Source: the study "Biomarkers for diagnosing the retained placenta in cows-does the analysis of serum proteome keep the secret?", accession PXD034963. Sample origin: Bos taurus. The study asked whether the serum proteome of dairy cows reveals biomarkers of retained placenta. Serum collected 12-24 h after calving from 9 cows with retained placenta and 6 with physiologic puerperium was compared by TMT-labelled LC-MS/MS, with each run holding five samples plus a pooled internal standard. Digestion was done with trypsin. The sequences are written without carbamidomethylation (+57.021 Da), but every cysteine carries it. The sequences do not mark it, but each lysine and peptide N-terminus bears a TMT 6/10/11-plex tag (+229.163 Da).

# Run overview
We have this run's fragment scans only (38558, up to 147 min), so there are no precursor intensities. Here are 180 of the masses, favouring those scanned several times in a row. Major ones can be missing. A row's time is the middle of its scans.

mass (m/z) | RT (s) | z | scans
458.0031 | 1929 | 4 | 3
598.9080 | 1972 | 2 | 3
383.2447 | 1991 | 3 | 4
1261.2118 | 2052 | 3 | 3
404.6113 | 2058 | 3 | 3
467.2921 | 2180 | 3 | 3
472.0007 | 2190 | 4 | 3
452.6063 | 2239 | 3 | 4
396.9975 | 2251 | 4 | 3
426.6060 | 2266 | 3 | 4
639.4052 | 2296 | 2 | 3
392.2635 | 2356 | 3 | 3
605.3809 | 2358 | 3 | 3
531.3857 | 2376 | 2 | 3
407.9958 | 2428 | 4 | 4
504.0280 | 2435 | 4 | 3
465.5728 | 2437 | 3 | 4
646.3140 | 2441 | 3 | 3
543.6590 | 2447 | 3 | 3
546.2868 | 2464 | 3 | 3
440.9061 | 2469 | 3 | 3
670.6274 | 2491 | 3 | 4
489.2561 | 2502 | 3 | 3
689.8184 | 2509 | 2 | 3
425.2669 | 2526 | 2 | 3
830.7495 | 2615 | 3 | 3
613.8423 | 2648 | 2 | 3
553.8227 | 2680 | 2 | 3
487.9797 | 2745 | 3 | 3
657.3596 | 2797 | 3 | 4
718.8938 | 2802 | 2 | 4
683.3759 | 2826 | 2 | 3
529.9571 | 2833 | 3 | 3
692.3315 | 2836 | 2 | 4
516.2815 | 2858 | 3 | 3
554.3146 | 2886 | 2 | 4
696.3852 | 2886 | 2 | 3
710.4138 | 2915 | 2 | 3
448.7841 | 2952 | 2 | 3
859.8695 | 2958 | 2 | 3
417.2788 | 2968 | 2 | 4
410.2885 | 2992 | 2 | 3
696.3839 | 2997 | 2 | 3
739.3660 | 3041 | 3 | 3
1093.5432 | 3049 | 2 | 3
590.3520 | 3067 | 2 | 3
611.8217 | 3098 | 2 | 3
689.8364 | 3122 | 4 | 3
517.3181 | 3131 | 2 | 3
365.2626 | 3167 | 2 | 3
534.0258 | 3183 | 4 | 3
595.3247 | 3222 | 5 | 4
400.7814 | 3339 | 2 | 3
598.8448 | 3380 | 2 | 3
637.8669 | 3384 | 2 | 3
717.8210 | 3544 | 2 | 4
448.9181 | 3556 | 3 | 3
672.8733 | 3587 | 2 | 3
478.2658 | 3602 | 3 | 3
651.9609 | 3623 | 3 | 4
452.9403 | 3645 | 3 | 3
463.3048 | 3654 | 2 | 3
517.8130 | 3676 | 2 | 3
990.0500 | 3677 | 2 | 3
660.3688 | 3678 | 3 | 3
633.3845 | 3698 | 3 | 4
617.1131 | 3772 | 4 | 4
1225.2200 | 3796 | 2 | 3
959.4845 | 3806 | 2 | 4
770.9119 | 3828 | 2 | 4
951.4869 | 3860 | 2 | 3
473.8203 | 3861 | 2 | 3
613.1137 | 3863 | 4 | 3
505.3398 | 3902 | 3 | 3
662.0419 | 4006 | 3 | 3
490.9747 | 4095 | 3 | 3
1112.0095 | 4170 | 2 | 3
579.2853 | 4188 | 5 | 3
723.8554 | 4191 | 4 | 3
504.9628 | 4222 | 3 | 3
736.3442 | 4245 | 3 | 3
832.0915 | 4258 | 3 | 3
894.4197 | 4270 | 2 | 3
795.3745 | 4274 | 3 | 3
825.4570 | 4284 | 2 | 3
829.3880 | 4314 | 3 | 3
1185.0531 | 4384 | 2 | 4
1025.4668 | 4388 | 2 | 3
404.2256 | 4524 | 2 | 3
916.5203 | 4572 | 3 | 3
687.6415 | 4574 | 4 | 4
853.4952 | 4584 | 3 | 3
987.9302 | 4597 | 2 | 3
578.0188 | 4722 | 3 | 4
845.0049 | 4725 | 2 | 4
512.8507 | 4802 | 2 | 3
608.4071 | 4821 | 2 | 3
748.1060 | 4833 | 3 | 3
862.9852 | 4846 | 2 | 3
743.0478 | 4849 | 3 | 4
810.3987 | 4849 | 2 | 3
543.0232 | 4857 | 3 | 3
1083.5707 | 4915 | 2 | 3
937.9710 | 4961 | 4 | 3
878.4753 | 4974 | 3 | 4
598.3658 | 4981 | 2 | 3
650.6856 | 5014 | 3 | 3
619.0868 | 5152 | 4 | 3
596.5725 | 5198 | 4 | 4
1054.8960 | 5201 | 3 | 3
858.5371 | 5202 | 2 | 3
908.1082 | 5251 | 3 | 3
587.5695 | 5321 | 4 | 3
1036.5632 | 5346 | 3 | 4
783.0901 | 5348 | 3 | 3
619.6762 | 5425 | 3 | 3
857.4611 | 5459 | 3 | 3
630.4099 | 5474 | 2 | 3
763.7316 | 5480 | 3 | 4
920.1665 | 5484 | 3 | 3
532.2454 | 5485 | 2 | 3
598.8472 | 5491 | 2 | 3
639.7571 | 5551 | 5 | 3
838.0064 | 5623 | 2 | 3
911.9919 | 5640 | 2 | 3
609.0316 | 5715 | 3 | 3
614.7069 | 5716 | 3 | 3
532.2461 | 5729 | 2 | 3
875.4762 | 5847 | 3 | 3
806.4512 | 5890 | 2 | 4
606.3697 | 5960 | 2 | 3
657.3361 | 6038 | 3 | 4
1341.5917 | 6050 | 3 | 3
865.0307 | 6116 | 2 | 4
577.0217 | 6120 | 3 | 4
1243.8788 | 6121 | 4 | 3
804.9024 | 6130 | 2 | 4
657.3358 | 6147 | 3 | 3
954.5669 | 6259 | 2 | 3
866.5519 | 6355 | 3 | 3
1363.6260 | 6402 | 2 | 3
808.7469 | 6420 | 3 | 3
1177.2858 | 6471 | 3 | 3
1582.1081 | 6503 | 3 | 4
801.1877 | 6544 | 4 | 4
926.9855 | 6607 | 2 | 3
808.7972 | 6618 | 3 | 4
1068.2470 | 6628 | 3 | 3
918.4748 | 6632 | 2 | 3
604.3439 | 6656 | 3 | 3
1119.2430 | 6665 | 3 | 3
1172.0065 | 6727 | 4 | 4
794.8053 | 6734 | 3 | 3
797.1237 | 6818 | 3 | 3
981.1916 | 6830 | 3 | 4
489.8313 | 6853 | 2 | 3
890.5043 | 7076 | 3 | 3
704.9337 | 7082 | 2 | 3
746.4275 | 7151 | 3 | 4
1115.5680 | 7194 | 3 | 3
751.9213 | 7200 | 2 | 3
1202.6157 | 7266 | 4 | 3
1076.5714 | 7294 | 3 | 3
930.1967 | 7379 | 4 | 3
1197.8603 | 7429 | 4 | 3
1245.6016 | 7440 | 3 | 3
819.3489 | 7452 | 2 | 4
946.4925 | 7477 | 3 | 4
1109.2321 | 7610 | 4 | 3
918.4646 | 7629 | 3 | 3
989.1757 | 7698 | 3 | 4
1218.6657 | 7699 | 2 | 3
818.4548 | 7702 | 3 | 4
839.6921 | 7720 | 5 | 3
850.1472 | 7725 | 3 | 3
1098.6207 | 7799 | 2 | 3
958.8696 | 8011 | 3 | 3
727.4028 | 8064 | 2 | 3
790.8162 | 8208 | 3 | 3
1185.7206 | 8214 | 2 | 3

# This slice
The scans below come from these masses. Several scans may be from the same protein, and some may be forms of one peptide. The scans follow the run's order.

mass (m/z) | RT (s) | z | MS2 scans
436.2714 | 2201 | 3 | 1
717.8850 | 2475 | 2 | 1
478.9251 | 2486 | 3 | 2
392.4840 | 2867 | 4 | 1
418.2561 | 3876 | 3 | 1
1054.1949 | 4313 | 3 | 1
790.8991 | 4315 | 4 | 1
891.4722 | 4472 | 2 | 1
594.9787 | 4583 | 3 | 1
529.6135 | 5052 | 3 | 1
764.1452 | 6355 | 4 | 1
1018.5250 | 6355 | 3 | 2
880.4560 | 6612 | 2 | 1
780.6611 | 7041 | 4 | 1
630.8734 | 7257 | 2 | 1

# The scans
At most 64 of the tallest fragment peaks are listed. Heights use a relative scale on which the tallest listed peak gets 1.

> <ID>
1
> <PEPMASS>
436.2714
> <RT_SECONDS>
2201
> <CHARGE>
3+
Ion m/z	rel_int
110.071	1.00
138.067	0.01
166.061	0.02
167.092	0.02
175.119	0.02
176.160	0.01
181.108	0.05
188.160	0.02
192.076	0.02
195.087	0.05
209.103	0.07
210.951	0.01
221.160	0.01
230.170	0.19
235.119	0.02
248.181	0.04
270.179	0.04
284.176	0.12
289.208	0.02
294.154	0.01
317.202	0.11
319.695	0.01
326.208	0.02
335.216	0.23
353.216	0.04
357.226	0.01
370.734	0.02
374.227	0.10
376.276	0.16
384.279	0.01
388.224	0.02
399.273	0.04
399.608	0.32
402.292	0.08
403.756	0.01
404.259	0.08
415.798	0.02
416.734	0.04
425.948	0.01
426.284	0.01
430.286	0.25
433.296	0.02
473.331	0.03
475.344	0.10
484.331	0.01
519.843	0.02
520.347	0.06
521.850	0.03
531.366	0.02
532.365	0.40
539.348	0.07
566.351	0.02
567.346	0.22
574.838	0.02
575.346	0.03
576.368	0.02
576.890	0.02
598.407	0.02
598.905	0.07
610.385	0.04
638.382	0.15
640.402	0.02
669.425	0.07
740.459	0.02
Suggested sequence: SIHAHGVK (high)
Source protein: ferroxidase (CP, A0A3Q1NJB1)
Fragment matches: [(110.071, "imm(H)"), (167.092, "internal HG-CO"), (181.108, "internal HA-CO"), (195.087, "internal HG"), (209.103, "internal HA"), (230.170, "whole tag"), (284.176, "b3++"), (289.208, "a1"), (294.154, "internal HGV"), (317.202, "b1"), (319.695, "b4++"), (335.216, "y4++"), (370.734, "y5++"), (376.276, "y1"), (388.224, "b5++"), (402.292, "a2"), (416.734, "b6++"), (430.286, "b2"), (475.344, "y2"), (532.365, "y3"), (539.348, "a3"), (567.346, "b3"), (610.385, "a4"), (638.382, "b4"), (669.425, "y4"), (740.459, "y5")]

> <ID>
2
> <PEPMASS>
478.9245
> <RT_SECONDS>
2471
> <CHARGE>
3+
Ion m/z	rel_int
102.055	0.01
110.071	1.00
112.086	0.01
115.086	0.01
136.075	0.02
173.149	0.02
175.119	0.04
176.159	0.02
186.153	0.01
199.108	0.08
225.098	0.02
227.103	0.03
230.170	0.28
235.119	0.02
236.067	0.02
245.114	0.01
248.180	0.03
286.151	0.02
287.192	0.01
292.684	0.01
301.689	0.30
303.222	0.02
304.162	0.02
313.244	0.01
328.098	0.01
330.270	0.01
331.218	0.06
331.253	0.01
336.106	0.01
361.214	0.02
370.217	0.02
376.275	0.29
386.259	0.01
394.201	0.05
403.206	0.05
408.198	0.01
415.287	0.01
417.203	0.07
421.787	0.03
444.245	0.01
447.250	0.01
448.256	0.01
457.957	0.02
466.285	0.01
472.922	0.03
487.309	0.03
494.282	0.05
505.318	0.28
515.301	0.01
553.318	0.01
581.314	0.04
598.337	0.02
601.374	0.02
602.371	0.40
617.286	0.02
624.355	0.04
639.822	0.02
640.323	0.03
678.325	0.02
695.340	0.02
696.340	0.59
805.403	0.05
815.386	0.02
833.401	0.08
Suggested sequence: TYSDHPEK (high)
Source protein: ferroxidase (CP, A0A3Q1NJB1)
Fragment matches: [(102.055, "imm(E)"), (110.071, "imm(H)"), (136.075, "imm(Y)"), (199.108, "internal PE-CO"), (227.103, "internal PE"), (230.170, "whole tag"), (235.119, "internal HP"), (292.684, "y3-H2O++"), (301.689, "y3++"), (303.222, "a1"), (331.218, "b1"), (361.214, "y4-H2O++"), (370.217, "y4++"), (376.275, "y1"), (408.198, "b5-H2O++"), (417.203, "b5++"), (466.285, "a2"), (472.922, "parent-H2O+++"), (487.309, "y2-H2O"), (494.282, "b2"), (505.318, "y2"), (553.318, "a3"), (581.314, "b3"), (602.371, "y3"), (678.325, "b4-H2O"), (696.340, "b4"), (805.403, "a5"), (815.386, "b5-H2O"), (833.401, "b5")]

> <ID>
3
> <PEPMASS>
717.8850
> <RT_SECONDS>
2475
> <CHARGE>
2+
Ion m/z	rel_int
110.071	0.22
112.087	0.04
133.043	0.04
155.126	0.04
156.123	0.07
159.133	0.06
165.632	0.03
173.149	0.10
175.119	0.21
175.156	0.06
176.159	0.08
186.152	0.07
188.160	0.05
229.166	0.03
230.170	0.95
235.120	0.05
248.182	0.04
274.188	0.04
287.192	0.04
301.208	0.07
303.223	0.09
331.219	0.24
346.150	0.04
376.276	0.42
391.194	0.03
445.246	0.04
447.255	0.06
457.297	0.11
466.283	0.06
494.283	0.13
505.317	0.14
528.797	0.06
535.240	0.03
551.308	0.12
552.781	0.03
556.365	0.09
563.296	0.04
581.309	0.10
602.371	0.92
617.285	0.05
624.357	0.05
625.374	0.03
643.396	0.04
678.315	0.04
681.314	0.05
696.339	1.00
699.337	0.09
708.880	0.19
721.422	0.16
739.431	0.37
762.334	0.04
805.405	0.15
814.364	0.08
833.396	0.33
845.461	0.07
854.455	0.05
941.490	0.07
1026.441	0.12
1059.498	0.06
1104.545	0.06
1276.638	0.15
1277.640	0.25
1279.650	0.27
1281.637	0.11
Same neutral mass as scan 2, at another charge and at about the same time. The peaks in common include scan 2's b1, b2, b3, b4, b5, y1, y2 and y3.
Suggested sequence: TYSDHPEK (high)
Source protein: ferroxidase (CP, A0A3Q1NJB1)
Fragment matches: [(110.071, "imm(H)"), (230.170, "whole tag"), (235.120, "internal HP"), (303.223, "a1"), (331.219, "b1"), (376.276, "y1"), (466.283, "a2"), (494.283, "b2"), (505.317, "y2"), (552.781, "y7++"), (563.296, "b3-H2O"), (581.309, "b3"), (602.371, "y3"), (696.339, "b4"), (708.880, "parent-H2O++"), (721.422, "y4-H2O"), (739.431, "y4"), (805.405, "a5"), (833.396, "b5"), (854.455, "y5"), (941.490, "y6"), (1059.498, "b7"), (1104.545, "y7")]

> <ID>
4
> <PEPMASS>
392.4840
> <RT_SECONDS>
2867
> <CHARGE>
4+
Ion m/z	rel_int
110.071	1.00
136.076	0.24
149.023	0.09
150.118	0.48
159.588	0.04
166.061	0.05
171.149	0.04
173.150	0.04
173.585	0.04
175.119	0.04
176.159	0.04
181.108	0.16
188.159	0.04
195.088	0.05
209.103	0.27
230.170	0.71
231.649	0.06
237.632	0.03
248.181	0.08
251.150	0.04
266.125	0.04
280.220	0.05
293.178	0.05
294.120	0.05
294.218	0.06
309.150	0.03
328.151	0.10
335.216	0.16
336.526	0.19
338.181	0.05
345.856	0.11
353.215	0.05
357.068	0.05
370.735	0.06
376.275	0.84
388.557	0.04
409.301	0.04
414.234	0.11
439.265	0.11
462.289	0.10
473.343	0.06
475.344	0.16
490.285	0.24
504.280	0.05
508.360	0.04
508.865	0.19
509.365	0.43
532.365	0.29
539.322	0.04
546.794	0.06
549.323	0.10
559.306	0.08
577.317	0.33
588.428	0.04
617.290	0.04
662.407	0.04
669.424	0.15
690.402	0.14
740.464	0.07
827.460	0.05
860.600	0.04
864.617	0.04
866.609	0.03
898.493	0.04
Compared with scan 1, the neutral mass is about 260.11 Da heavier. The peaks in common include scan 1's y1, y2, y3, y4, y4++, y5 and y5++. Shifted by that mass, divided by the ion's charge: scan 1's b1 to 577.317 (b3 here), b2 to 690.402 (b4 here), b3 to 827.460 (b5 here), b3++ to 414.234 (b5++ here), b4 to 898.493 (b6 here).
Suggested sequence: PYSIHAHGVK (high)
Source protein: ferroxidase (CP, A0A3Q1NJB1)
Fragment matches: [(110.071, "imm(H)"), (136.076, "imm(Y)"), (181.108, "internal HA-CO"), (195.088, "internal HG"), (209.103, "internal HA"), (230.170, "whole tag"), (251.150, "internal IH"), (266.125, "internal AHG"), (293.178, "y6+++"), (335.216, "y4++"), (338.181, "internal SIH"), (345.856, "b7+++"), (370.735, "y5++"), (376.275, "y1"), (414.234, "b5++"), (439.265, "y6++"), (462.289, "a2"), (475.344, "y2"), (490.285, "b2"), (532.365, "y3"), (539.322, "y8++"), (546.794, "b8++"), (549.323, "a3"), (559.306, "b3-H2O"), (577.317, "b3"), (662.407, "a4"), (669.424, "y4"), (690.402, "b4"), (740.464, "y5"), (827.460, "b5"), (898.493, "b6")]

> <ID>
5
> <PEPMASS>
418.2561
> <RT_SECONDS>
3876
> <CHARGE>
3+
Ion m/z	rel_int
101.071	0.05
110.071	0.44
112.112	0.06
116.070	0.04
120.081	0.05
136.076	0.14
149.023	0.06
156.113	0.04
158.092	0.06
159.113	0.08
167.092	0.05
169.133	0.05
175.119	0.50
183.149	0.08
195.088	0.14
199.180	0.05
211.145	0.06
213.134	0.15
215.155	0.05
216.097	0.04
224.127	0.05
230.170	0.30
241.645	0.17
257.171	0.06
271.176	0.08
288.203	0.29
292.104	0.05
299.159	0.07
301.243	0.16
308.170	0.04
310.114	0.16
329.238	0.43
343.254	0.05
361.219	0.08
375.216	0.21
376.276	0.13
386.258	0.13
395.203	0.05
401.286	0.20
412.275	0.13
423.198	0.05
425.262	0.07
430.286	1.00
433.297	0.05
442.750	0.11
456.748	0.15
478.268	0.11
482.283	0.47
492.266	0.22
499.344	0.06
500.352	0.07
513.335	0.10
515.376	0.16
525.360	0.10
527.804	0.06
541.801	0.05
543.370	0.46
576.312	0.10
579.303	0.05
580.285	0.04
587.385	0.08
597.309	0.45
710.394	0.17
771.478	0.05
Suggested sequence: VTILDGHLR (high)
Source protein: Conglutinin (CGN1, P23805)
Fragment matches: [(110.071, "imm(H)"), (158.092, "y1-NH3"), (167.092, "internal GH-CO"), (175.119, "y1"), (195.088, "internal GH"), (213.134, "y3++"), (230.170, "whole tag"), (241.645, "y4++"), (271.176, "y2-NH3"), (288.203, "y2"), (299.159, "y5++"), (301.243, "a1"), (308.170, "internal GHL"), (310.114, "internal DGH"), (329.238, "b1"), (412.275, "b2-H2O"), (423.198, "internal LDGH"), (425.262, "y3"), (430.286, "b2"), (482.283, "y4"), (515.376, "a3"), (525.360, "b3-H2O"), (543.370, "b3"), (579.303, "y5-H2O"), (580.285, "y5-NH3"), (597.309, "y5"), (710.394, "y6"), (771.478, "b5")]

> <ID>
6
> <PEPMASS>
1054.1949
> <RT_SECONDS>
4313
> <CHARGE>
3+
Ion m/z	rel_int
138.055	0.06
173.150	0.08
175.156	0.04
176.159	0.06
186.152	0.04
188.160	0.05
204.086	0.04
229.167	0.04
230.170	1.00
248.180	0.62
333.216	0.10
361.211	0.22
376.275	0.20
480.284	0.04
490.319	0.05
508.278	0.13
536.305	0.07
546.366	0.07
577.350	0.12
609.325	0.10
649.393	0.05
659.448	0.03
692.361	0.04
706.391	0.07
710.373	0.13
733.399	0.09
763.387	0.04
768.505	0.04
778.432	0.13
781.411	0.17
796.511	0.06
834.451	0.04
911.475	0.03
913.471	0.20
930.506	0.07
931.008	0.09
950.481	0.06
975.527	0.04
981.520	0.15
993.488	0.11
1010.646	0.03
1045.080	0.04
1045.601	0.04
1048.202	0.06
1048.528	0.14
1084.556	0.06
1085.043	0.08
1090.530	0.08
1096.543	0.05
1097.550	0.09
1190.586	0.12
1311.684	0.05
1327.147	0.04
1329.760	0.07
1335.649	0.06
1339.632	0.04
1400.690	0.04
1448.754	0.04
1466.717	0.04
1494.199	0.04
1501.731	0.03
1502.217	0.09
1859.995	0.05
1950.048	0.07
Suggested sequence: MFTTAPDQVDKENEDFQESNK (high)
Source protein: ferroxidase (CP, A0A3Q1NJB1)
Fragment matches: [(230.170, "whole tag"), (333.216, "a1"), (361.211, "b1"), (376.275, "y1"), (480.284, "a2"), (490.319, "y2"), (508.278, "b2"), (577.350, "y3"), (609.325, "b3"), (692.361, "b4-H2O"), (706.391, "y4"), (710.373, "b4"), (781.411, "b5"), (834.451, "y5"), (911.475, "b12++"), (913.471, "y11++"), (981.520, "y6"), (993.488, "b7"), (1048.528, "parent-NH3+++"), (1090.530, "b15++"), (1096.543, "y7"), (1190.586, "y16++"), (1327.147, "y19++"), (1335.649, "b10"), (1339.632, "y9"), (1400.690, "y20++")]

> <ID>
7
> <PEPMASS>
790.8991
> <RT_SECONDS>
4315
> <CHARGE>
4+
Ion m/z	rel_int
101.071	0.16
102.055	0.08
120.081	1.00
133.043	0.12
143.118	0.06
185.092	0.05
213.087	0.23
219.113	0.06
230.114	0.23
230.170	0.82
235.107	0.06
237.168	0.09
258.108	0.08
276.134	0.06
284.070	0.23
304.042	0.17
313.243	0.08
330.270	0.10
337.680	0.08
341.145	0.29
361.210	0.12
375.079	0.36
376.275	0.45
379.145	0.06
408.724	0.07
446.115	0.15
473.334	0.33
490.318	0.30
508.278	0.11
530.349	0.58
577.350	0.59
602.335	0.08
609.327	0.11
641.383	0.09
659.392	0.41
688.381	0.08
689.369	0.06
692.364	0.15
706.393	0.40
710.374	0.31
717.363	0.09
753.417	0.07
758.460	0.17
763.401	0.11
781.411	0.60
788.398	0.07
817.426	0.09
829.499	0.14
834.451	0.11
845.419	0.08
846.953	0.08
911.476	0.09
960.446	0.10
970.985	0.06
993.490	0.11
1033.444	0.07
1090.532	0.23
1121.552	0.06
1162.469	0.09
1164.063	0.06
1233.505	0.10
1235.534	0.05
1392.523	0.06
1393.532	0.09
Same neutral mass as scan 6, at another charge and at about the same time. Recurring here: scan 6's b7, b12++, b15++, y1, y2, y3, y4 and y5.
Suggested sequence: MFTTAPDQVDKENEDFQESNK (high)
Source protein: ferroxidase (CP, A0A3Q1NJB1)
Fragment matches: [(101.071, "imm(Q)"), (102.055, "imm(E)"), (120.081, "imm(F)"), (185.092, "internal PD-CO"), (213.087, "internal PD"), (230.114, "internal QE-CO"), (230.170, "whole tag"), (258.108, "internal QE"), (276.134, "internal FQ"), (341.145, "internal PDQ"), (361.210, "b1"), (376.275, "y1"), (408.724, "y5-H2O++"), (490.318, "y2"), (508.278, "b2"), (577.350, "y3"), (602.335, "internal DKE"), (609.327, "b3"), (688.381, "y4-H2O"), (689.369, "y4-NH3"), (692.364, "b4-H2O"), (706.393, "y4"), (710.374, "b4"), (753.417, "a5"), (763.401, "b5-H2O"), (781.411, "b5"), (817.426, "y5-NH3"), (834.451, "y5"), (846.953, "b11++"), (911.476, "b12++"), (970.985, "y12++"), (993.490, "b7"), (1090.532, "b15++"), (1121.552, "b8"), (1164.063, "b16++")]

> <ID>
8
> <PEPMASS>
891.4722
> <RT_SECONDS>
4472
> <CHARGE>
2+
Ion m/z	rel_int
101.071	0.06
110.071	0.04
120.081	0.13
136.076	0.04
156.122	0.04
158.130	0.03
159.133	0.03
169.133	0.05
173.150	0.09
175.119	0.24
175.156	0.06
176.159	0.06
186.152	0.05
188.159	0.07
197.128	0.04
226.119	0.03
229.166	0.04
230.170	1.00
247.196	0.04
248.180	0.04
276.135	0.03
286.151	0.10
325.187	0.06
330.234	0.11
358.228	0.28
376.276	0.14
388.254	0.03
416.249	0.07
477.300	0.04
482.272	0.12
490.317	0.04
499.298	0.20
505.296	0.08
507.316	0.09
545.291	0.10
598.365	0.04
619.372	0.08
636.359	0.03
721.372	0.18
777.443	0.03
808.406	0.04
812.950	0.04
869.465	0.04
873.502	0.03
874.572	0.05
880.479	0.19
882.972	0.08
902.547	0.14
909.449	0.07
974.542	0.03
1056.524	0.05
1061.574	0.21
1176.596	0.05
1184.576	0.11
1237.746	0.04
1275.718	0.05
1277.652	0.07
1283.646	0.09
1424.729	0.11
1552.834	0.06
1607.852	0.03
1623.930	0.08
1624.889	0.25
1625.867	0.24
Suggested sequence: QFTDSTFQVPVQR (high)
Source protein: ferroxidase (CP, A0A3Q1NJB1)
Fragment matches: [(101.071, "imm(Q)"), (120.081, "imm(F)"), (169.133, "internal VP-CO"), (175.119, "y1"), (197.128, "internal VP"), (230.170, "whole tag"), (276.135, "internal FQ"), (286.151, "y2-NH3"), (325.187, "internal QVP"), (330.234, "a1"), (358.228, "b1"), (477.300, "a2"), (482.272, "y4-NH3"), (499.298, "y4"), (505.296, "b2"), (598.365, "y5"), (721.372, "b4"), (808.406, "b5"), (873.502, "y7"), (909.449, "b6"), (974.542, "y8"), (1056.524, "b7"), (1061.574, "y9"), (1176.596, "y10"), (1184.576, "b8"), (1277.652, "y11"), (1283.646, "b9"), (1424.729, "y12")]
Probably co-isolated: WEKPFEMK (2+, m/z 891.51): y1 376.276, y2 507.316, b2 545.291, y3 636.359, y5 880.479, b3 902.547, b6 1275.718

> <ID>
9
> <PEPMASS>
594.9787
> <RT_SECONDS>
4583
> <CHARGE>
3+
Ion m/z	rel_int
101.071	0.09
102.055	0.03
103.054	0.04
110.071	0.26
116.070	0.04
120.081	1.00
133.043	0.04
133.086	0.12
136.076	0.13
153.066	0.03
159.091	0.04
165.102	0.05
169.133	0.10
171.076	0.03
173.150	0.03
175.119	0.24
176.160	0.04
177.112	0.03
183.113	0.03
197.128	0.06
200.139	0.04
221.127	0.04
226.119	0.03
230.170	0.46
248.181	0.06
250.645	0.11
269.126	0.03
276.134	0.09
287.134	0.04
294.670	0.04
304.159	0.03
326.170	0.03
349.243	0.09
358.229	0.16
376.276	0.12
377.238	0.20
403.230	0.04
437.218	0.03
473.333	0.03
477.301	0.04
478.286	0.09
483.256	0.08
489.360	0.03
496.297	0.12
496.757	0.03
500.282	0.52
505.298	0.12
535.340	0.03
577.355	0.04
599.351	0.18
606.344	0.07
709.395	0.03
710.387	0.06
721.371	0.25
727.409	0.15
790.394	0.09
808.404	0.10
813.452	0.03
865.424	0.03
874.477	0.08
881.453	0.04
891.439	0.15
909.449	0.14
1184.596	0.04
Compared with scan 8, this peptide measures about 0.98 Da heavier. Recurring here: scan 8's b1, b2, b4, b5, b6 and y1. Moved by the same mass: scan 8's y4 to 500.282, y5 to 599.351, y7 to 874.477.
Suggested sequence: QFTDSTFQVPVQ(+0.98)R (high)
Source protein: ferroxidase (CP, A0A3Q1NJB1)
Fragment matches: [(101.071, "imm(Q)"), (120.081, "imm(F)"), (169.133, "internal VP-CO"), (175.119, "y1"), (197.128, "internal VP"), (230.170, "whole tag"), (250.645, "y4++"), (276.134, "internal FQ"), (287.134, "y2-NH3"), (304.159, "y2"), (326.170, "internal PVQ(+0.98)"), (358.229, "b1"), (403.230, "y3"), (477.301, "a2"), (483.256, "y4-NH3"), (500.282, "y4"), (505.298, "b2"), (599.351, "y5"), (606.344, "b3"), (710.387, "y6-NH3"), (721.371, "b4"), (727.409, "y6"), (790.394, "b5-H2O"), (808.404, "b5"), (874.477, "y7"), (881.453, "a6"), (891.439, "b6-H2O"), (909.449, "b6")]

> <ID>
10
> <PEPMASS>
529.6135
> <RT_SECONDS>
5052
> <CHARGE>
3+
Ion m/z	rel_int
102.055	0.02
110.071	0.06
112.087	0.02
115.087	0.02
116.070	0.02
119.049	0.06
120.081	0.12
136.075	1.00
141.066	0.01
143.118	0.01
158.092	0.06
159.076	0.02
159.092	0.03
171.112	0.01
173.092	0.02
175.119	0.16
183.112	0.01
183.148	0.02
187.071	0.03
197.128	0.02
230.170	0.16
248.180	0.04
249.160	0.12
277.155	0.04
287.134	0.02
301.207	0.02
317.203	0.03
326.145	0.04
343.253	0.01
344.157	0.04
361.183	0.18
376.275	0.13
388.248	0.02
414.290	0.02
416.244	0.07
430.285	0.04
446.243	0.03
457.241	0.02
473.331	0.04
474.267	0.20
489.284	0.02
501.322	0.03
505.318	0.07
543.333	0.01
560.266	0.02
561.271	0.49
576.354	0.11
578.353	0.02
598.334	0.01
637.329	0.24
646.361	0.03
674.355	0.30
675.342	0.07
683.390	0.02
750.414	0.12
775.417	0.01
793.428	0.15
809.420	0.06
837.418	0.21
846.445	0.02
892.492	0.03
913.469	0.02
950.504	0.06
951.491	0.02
Suggested sequence: SEDLYLYLGER (high)
Source protein: ferroxidase (CP, A0A3Q1NJB1)
Fragment matches: [(102.055, "imm(E)"), (112.087, "imm(R-NH3)"), (136.075, "imm(Y)"), (143.118, "internal LG-CO"), (158.092, "y1-NH3"), (159.076, "internal GE-CO"), (171.112, "internal LG"), (175.119, "y1"), (187.071, "internal GE"), (230.170, "whole tag"), (249.160, "internal LY-CO"), (277.155, "internal LY"), (287.134, "y2-NH3"), (317.203, "b1"), (344.157, "y3-NH3"), (361.183, "y3"), (446.243, "b2"), (457.241, "y7++"), (474.267, "y4"), (561.271, "b3"), (637.329, "y5"), (646.361, "a4"), (674.355, "b4"), (750.414, "y6"), (809.420, "a5"), (837.418, "b5"), (913.469, "y7"), (950.504, "b6")]

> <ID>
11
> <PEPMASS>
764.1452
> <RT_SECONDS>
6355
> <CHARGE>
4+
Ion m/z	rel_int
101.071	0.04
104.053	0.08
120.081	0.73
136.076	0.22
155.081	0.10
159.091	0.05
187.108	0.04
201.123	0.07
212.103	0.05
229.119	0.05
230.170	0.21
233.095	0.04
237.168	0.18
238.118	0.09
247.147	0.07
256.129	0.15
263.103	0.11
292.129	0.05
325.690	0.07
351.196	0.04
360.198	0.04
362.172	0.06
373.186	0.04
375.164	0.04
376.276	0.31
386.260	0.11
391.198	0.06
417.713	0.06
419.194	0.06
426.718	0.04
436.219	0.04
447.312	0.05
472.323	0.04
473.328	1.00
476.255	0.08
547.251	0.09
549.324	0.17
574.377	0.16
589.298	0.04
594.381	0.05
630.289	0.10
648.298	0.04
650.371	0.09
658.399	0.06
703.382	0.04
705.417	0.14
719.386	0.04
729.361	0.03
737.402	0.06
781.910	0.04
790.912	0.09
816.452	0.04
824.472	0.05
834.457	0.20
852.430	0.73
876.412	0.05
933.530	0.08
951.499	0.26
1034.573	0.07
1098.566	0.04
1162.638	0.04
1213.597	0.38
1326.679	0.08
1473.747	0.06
Suggested sequence: GVYTSDVFDLFPGTYQTVEMTPK (high)
Source protein: ferroxidase (CP, A0A3Q1NJB1)
Fragment matches: [(101.071, "imm(Q)"), (104.053, "imm(M)"), (120.081, "imm(F)"), (136.076, "imm(Y)"), (155.081, "internal PG"), (201.123, "internal TV"), (229.119, "internal DL"), (230.170, "whole tag"), (233.095, "internal MT"), (237.168, "y2++"), (238.118, "internal PGT-H2O"), (256.129, "internal PGT"), (263.103, "internal FD"), (292.129, "internal YQ"), (362.172, "internal DVF"), (376.276, "y1"), (386.260, "b2"), (419.194, "internal PGTY"), (473.328, "y2"), (547.251, "internal PGTYQ"), (549.324, "b3"), (574.377, "y3"), (648.298, "internal PGTYQT"), (650.371, "b4"), (705.417, "y4"), (719.386, "b5-H2O"), (737.402, "b5"), (781.910, "y12-H2O++"), (790.912, "y12++"), (816.452, "y5-H2O"), (834.457, "y5"), (852.430, "b6"), (933.530, "y6"), (951.499, "b7"), (1034.573, "y7"), (1098.566, "b8"), (1162.638, "y8"), (1213.597, "b9"), (1326.679, "b10"), (1473.747, "b11")]

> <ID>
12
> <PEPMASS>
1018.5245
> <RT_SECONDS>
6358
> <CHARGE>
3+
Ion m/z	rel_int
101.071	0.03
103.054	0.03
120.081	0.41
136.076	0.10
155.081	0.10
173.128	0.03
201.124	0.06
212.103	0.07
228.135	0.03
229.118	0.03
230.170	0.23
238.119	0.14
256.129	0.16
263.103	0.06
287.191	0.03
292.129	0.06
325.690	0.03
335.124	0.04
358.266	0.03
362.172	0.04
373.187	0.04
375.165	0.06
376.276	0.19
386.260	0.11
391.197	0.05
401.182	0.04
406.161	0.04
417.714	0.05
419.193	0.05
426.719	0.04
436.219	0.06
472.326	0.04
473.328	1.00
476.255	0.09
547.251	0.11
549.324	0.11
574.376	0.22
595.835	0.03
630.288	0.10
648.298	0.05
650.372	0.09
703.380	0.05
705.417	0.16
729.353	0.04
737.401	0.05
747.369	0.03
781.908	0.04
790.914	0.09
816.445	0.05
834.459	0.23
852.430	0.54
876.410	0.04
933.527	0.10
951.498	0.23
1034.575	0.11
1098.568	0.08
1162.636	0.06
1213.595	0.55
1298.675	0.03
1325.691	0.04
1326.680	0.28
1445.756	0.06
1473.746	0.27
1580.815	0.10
Same neutral mass as scan 11, in a different charge state and at about the same time. Shared peaks include that scan's y2, y3, y4, y5, y6, y7, y8 and y12++.
Suggested sequence: GVYTSDVFDLFPGTYQTVEMTPK (high)
Source protein: ferroxidase (CP, A0A3Q1NJB1)
Fragment matches: [(101.071, "imm(Q)"), (120.081, "imm(F)"), (136.076, "imm(Y)"), (155.081, "internal PG"), (173.128, "internal TV-CO"), (201.124, "internal TV"), (229.118, "internal DL"), (230.170, "whole tag"), (238.119, "internal PGT-H2O"), (256.129, "internal PGT"), (263.103, "internal FD"), (287.191, "b1"), (292.129, "internal YQ"), (358.266, "a2"), (362.172, "internal DVF"), (376.276, "y1"), (386.260, "b2"), (419.193, "internal PGTY"), (473.328, "y2"), (547.251, "internal PGTYQ"), (549.324, "b3"), (574.376, "y3"), (648.298, "internal PGTYQT"), (650.372, "b4"), (705.417, "y4"), (737.401, "b5"), (781.908, "y12-H2O++"), (790.914, "y12++"), (816.445, "y5-H2O"), (834.459, "y5"), (852.430, "b6"), (933.527, "y6"), (951.498, "b7"), (1034.575, "y7"), (1098.568, "b8"), (1162.636, "y8"), (1213.595, "b9"), (1298.675, "a10"), (1325.691, "y9"), (1326.680, "b10"), (1445.756, "a11"), (1473.746, "b11"), (1580.815, "y12")]

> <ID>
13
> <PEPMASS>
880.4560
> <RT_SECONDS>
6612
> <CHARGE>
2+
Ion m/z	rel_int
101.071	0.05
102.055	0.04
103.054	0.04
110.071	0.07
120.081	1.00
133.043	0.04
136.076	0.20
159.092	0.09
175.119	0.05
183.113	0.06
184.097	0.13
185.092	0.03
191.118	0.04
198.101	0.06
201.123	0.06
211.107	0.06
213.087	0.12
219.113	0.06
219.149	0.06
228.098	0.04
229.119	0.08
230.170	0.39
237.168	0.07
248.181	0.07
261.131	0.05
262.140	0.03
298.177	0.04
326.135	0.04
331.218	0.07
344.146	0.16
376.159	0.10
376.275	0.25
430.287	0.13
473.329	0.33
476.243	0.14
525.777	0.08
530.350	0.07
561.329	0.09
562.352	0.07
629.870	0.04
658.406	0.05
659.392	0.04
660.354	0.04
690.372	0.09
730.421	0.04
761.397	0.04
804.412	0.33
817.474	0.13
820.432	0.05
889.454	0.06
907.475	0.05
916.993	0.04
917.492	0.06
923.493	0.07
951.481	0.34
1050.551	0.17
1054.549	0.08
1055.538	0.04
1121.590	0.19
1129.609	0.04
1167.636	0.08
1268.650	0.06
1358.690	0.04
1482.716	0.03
Suggested sequence: no reliable match

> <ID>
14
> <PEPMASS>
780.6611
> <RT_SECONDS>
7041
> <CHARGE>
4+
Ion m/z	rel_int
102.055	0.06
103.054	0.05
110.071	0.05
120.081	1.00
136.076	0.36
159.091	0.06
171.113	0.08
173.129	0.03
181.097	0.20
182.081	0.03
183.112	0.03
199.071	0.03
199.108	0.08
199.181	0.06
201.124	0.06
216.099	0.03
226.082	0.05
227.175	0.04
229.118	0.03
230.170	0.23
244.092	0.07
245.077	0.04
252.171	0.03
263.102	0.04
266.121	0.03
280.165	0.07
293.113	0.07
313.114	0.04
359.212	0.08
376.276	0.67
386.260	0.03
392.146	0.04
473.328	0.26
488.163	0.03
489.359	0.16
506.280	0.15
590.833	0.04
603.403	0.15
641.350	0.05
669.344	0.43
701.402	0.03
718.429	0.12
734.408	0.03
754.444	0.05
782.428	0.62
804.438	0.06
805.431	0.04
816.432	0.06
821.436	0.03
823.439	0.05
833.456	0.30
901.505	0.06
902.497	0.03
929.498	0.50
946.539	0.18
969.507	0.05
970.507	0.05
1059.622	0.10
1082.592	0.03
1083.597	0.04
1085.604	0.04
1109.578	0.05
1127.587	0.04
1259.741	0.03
Suggested sequence: EFYLFPTVFDENESLLLDDNIK (high)
Source protein: ferroxidase (CP, A0A3Q1NJB1)
Fragment matches: [(102.055, "imm(E)"), (120.081, "imm(F)"), (136.076, "imm(Y)"), (171.113, "internal PT-CO"), (173.129, "internal TV-CO"), (181.097, "internal PT-H2O"), (183.112, "internal TV-H2O"), (199.108, "internal PT"), (199.181, "internal LL-CO"), (201.124, "internal TV"), (216.099, "internal EN-CO"), (226.082, "internal EN-H2O"), (227.175, "internal LL"), (229.118, "internal LD"), (230.170, "whole tag"), (244.092, "internal EN"), (245.077, "internal DE"), (263.102, "internal FD"), (359.212, "b1"), (376.276, "y1"), (392.146, "internal FDE"), (488.163, "internal DENE"), (489.359, "y2"), (506.280, "b2"), (603.403, "y3"), (641.350, "a3"), (669.344, "b3"), (701.402, "y4-NH3"), (718.429, "y4"), (782.428, "b4"), (816.432, "y12++"), (833.456, "y5"), (901.505, "a5"), (929.498, "b5"), (946.539, "y6"), (1059.622, "y7"), (1109.578, "b7-H2O"), (1127.587, "b7"), (1259.741, "y9")]

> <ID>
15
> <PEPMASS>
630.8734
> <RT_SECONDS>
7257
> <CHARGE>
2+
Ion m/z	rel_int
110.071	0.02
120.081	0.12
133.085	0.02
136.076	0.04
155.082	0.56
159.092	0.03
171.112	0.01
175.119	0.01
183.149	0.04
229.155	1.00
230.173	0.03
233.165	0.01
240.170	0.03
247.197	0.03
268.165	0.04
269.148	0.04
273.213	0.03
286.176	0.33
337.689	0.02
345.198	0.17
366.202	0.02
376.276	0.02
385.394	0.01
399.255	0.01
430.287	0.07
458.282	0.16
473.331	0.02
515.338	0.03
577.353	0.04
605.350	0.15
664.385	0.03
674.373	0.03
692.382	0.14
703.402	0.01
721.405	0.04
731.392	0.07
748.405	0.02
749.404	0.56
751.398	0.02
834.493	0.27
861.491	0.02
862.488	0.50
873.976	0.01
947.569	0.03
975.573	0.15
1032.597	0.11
Suggested sequence: DLFSGLIGPL (high)
Source protein: ferroxidase (CP, A0A3Q1NJB1)
Fragment matches: [(120.081, "imm(F)"), (155.082, "internal GP"), (171.112, "internal GL"), (229.155, "y2"), (230.173, "whole tag"), (268.165, "y3-H2O"), (286.176, "y3"), (345.198, "b1"), (430.287, "a2"), (458.282, "b2"), (577.353, "a3"), (605.350, "b3"), (664.385, "a4"), (674.373, "b4-H2O"), (692.382, "b4"), (721.405, "a5"), (731.392, "b5-H2O"), (749.404, "b5"), (834.493, "a6"), (862.488, "b6"), (975.573, "b7"), (1032.597, "b8")]

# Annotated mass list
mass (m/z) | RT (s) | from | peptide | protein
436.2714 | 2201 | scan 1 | SIHAHGVK | ferroxidase (A0A3Q1NJB1)
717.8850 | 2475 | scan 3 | TYSDHPEK | ferroxidase (A0A3Q1NJB1)
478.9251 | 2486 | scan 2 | TYSDHPEK | ferroxidase (A0A3Q1NJB1)
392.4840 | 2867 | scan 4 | PYSIHAHGVK | ferroxidase (A0A3Q1NJB1)
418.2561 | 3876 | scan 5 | VTILDGHLR | CGN1
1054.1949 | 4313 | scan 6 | MFTTAPDQVDKENEDFQESNK | ferroxidase (A0A3Q1NJB1)
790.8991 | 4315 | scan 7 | MFTTAPDQVDKENEDFQESNK | ferroxidase (A0A3Q1NJB1)
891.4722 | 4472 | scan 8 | QFTDSTFQVPVQR | ferroxidase (A0A3Q1NJB1)
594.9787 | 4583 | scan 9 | QFTDSTFQVPVQ(+0.98)R | ferroxidase (A0A3Q1NJB1)
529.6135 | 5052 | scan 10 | SEDLYLYLGER | ferroxidase (A0A3Q1NJB1)
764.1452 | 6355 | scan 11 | GVYTSDVFDLFPGTYQTVEMTPK | ferroxidase (A0A3Q1NJB1)
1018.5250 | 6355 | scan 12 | GVYTSDVFDLFPGTYQTVEMTPK | ferroxidase (A0A3Q1NJB1)
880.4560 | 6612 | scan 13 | unknown | -
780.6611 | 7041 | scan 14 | EFYLFPTVFDENESLLLDDNIK | ferroxidase (A0A3Q1NJB1)
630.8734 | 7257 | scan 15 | DLFSGLIGPL | ferroxidase (A0A3Q1NJB1)

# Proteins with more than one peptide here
- Scans 1, 2, 3, 4, 6, 7, 8, 9, 10, 11, 12, 14 and 15: 9 peptides of ferroxidase (CP, A0A3Q1NJB1). These scans cover residues 572-614, 717-727, 781-793, 826-835, 883-892, 932-939 and 1004-1026 of its 1060 residues.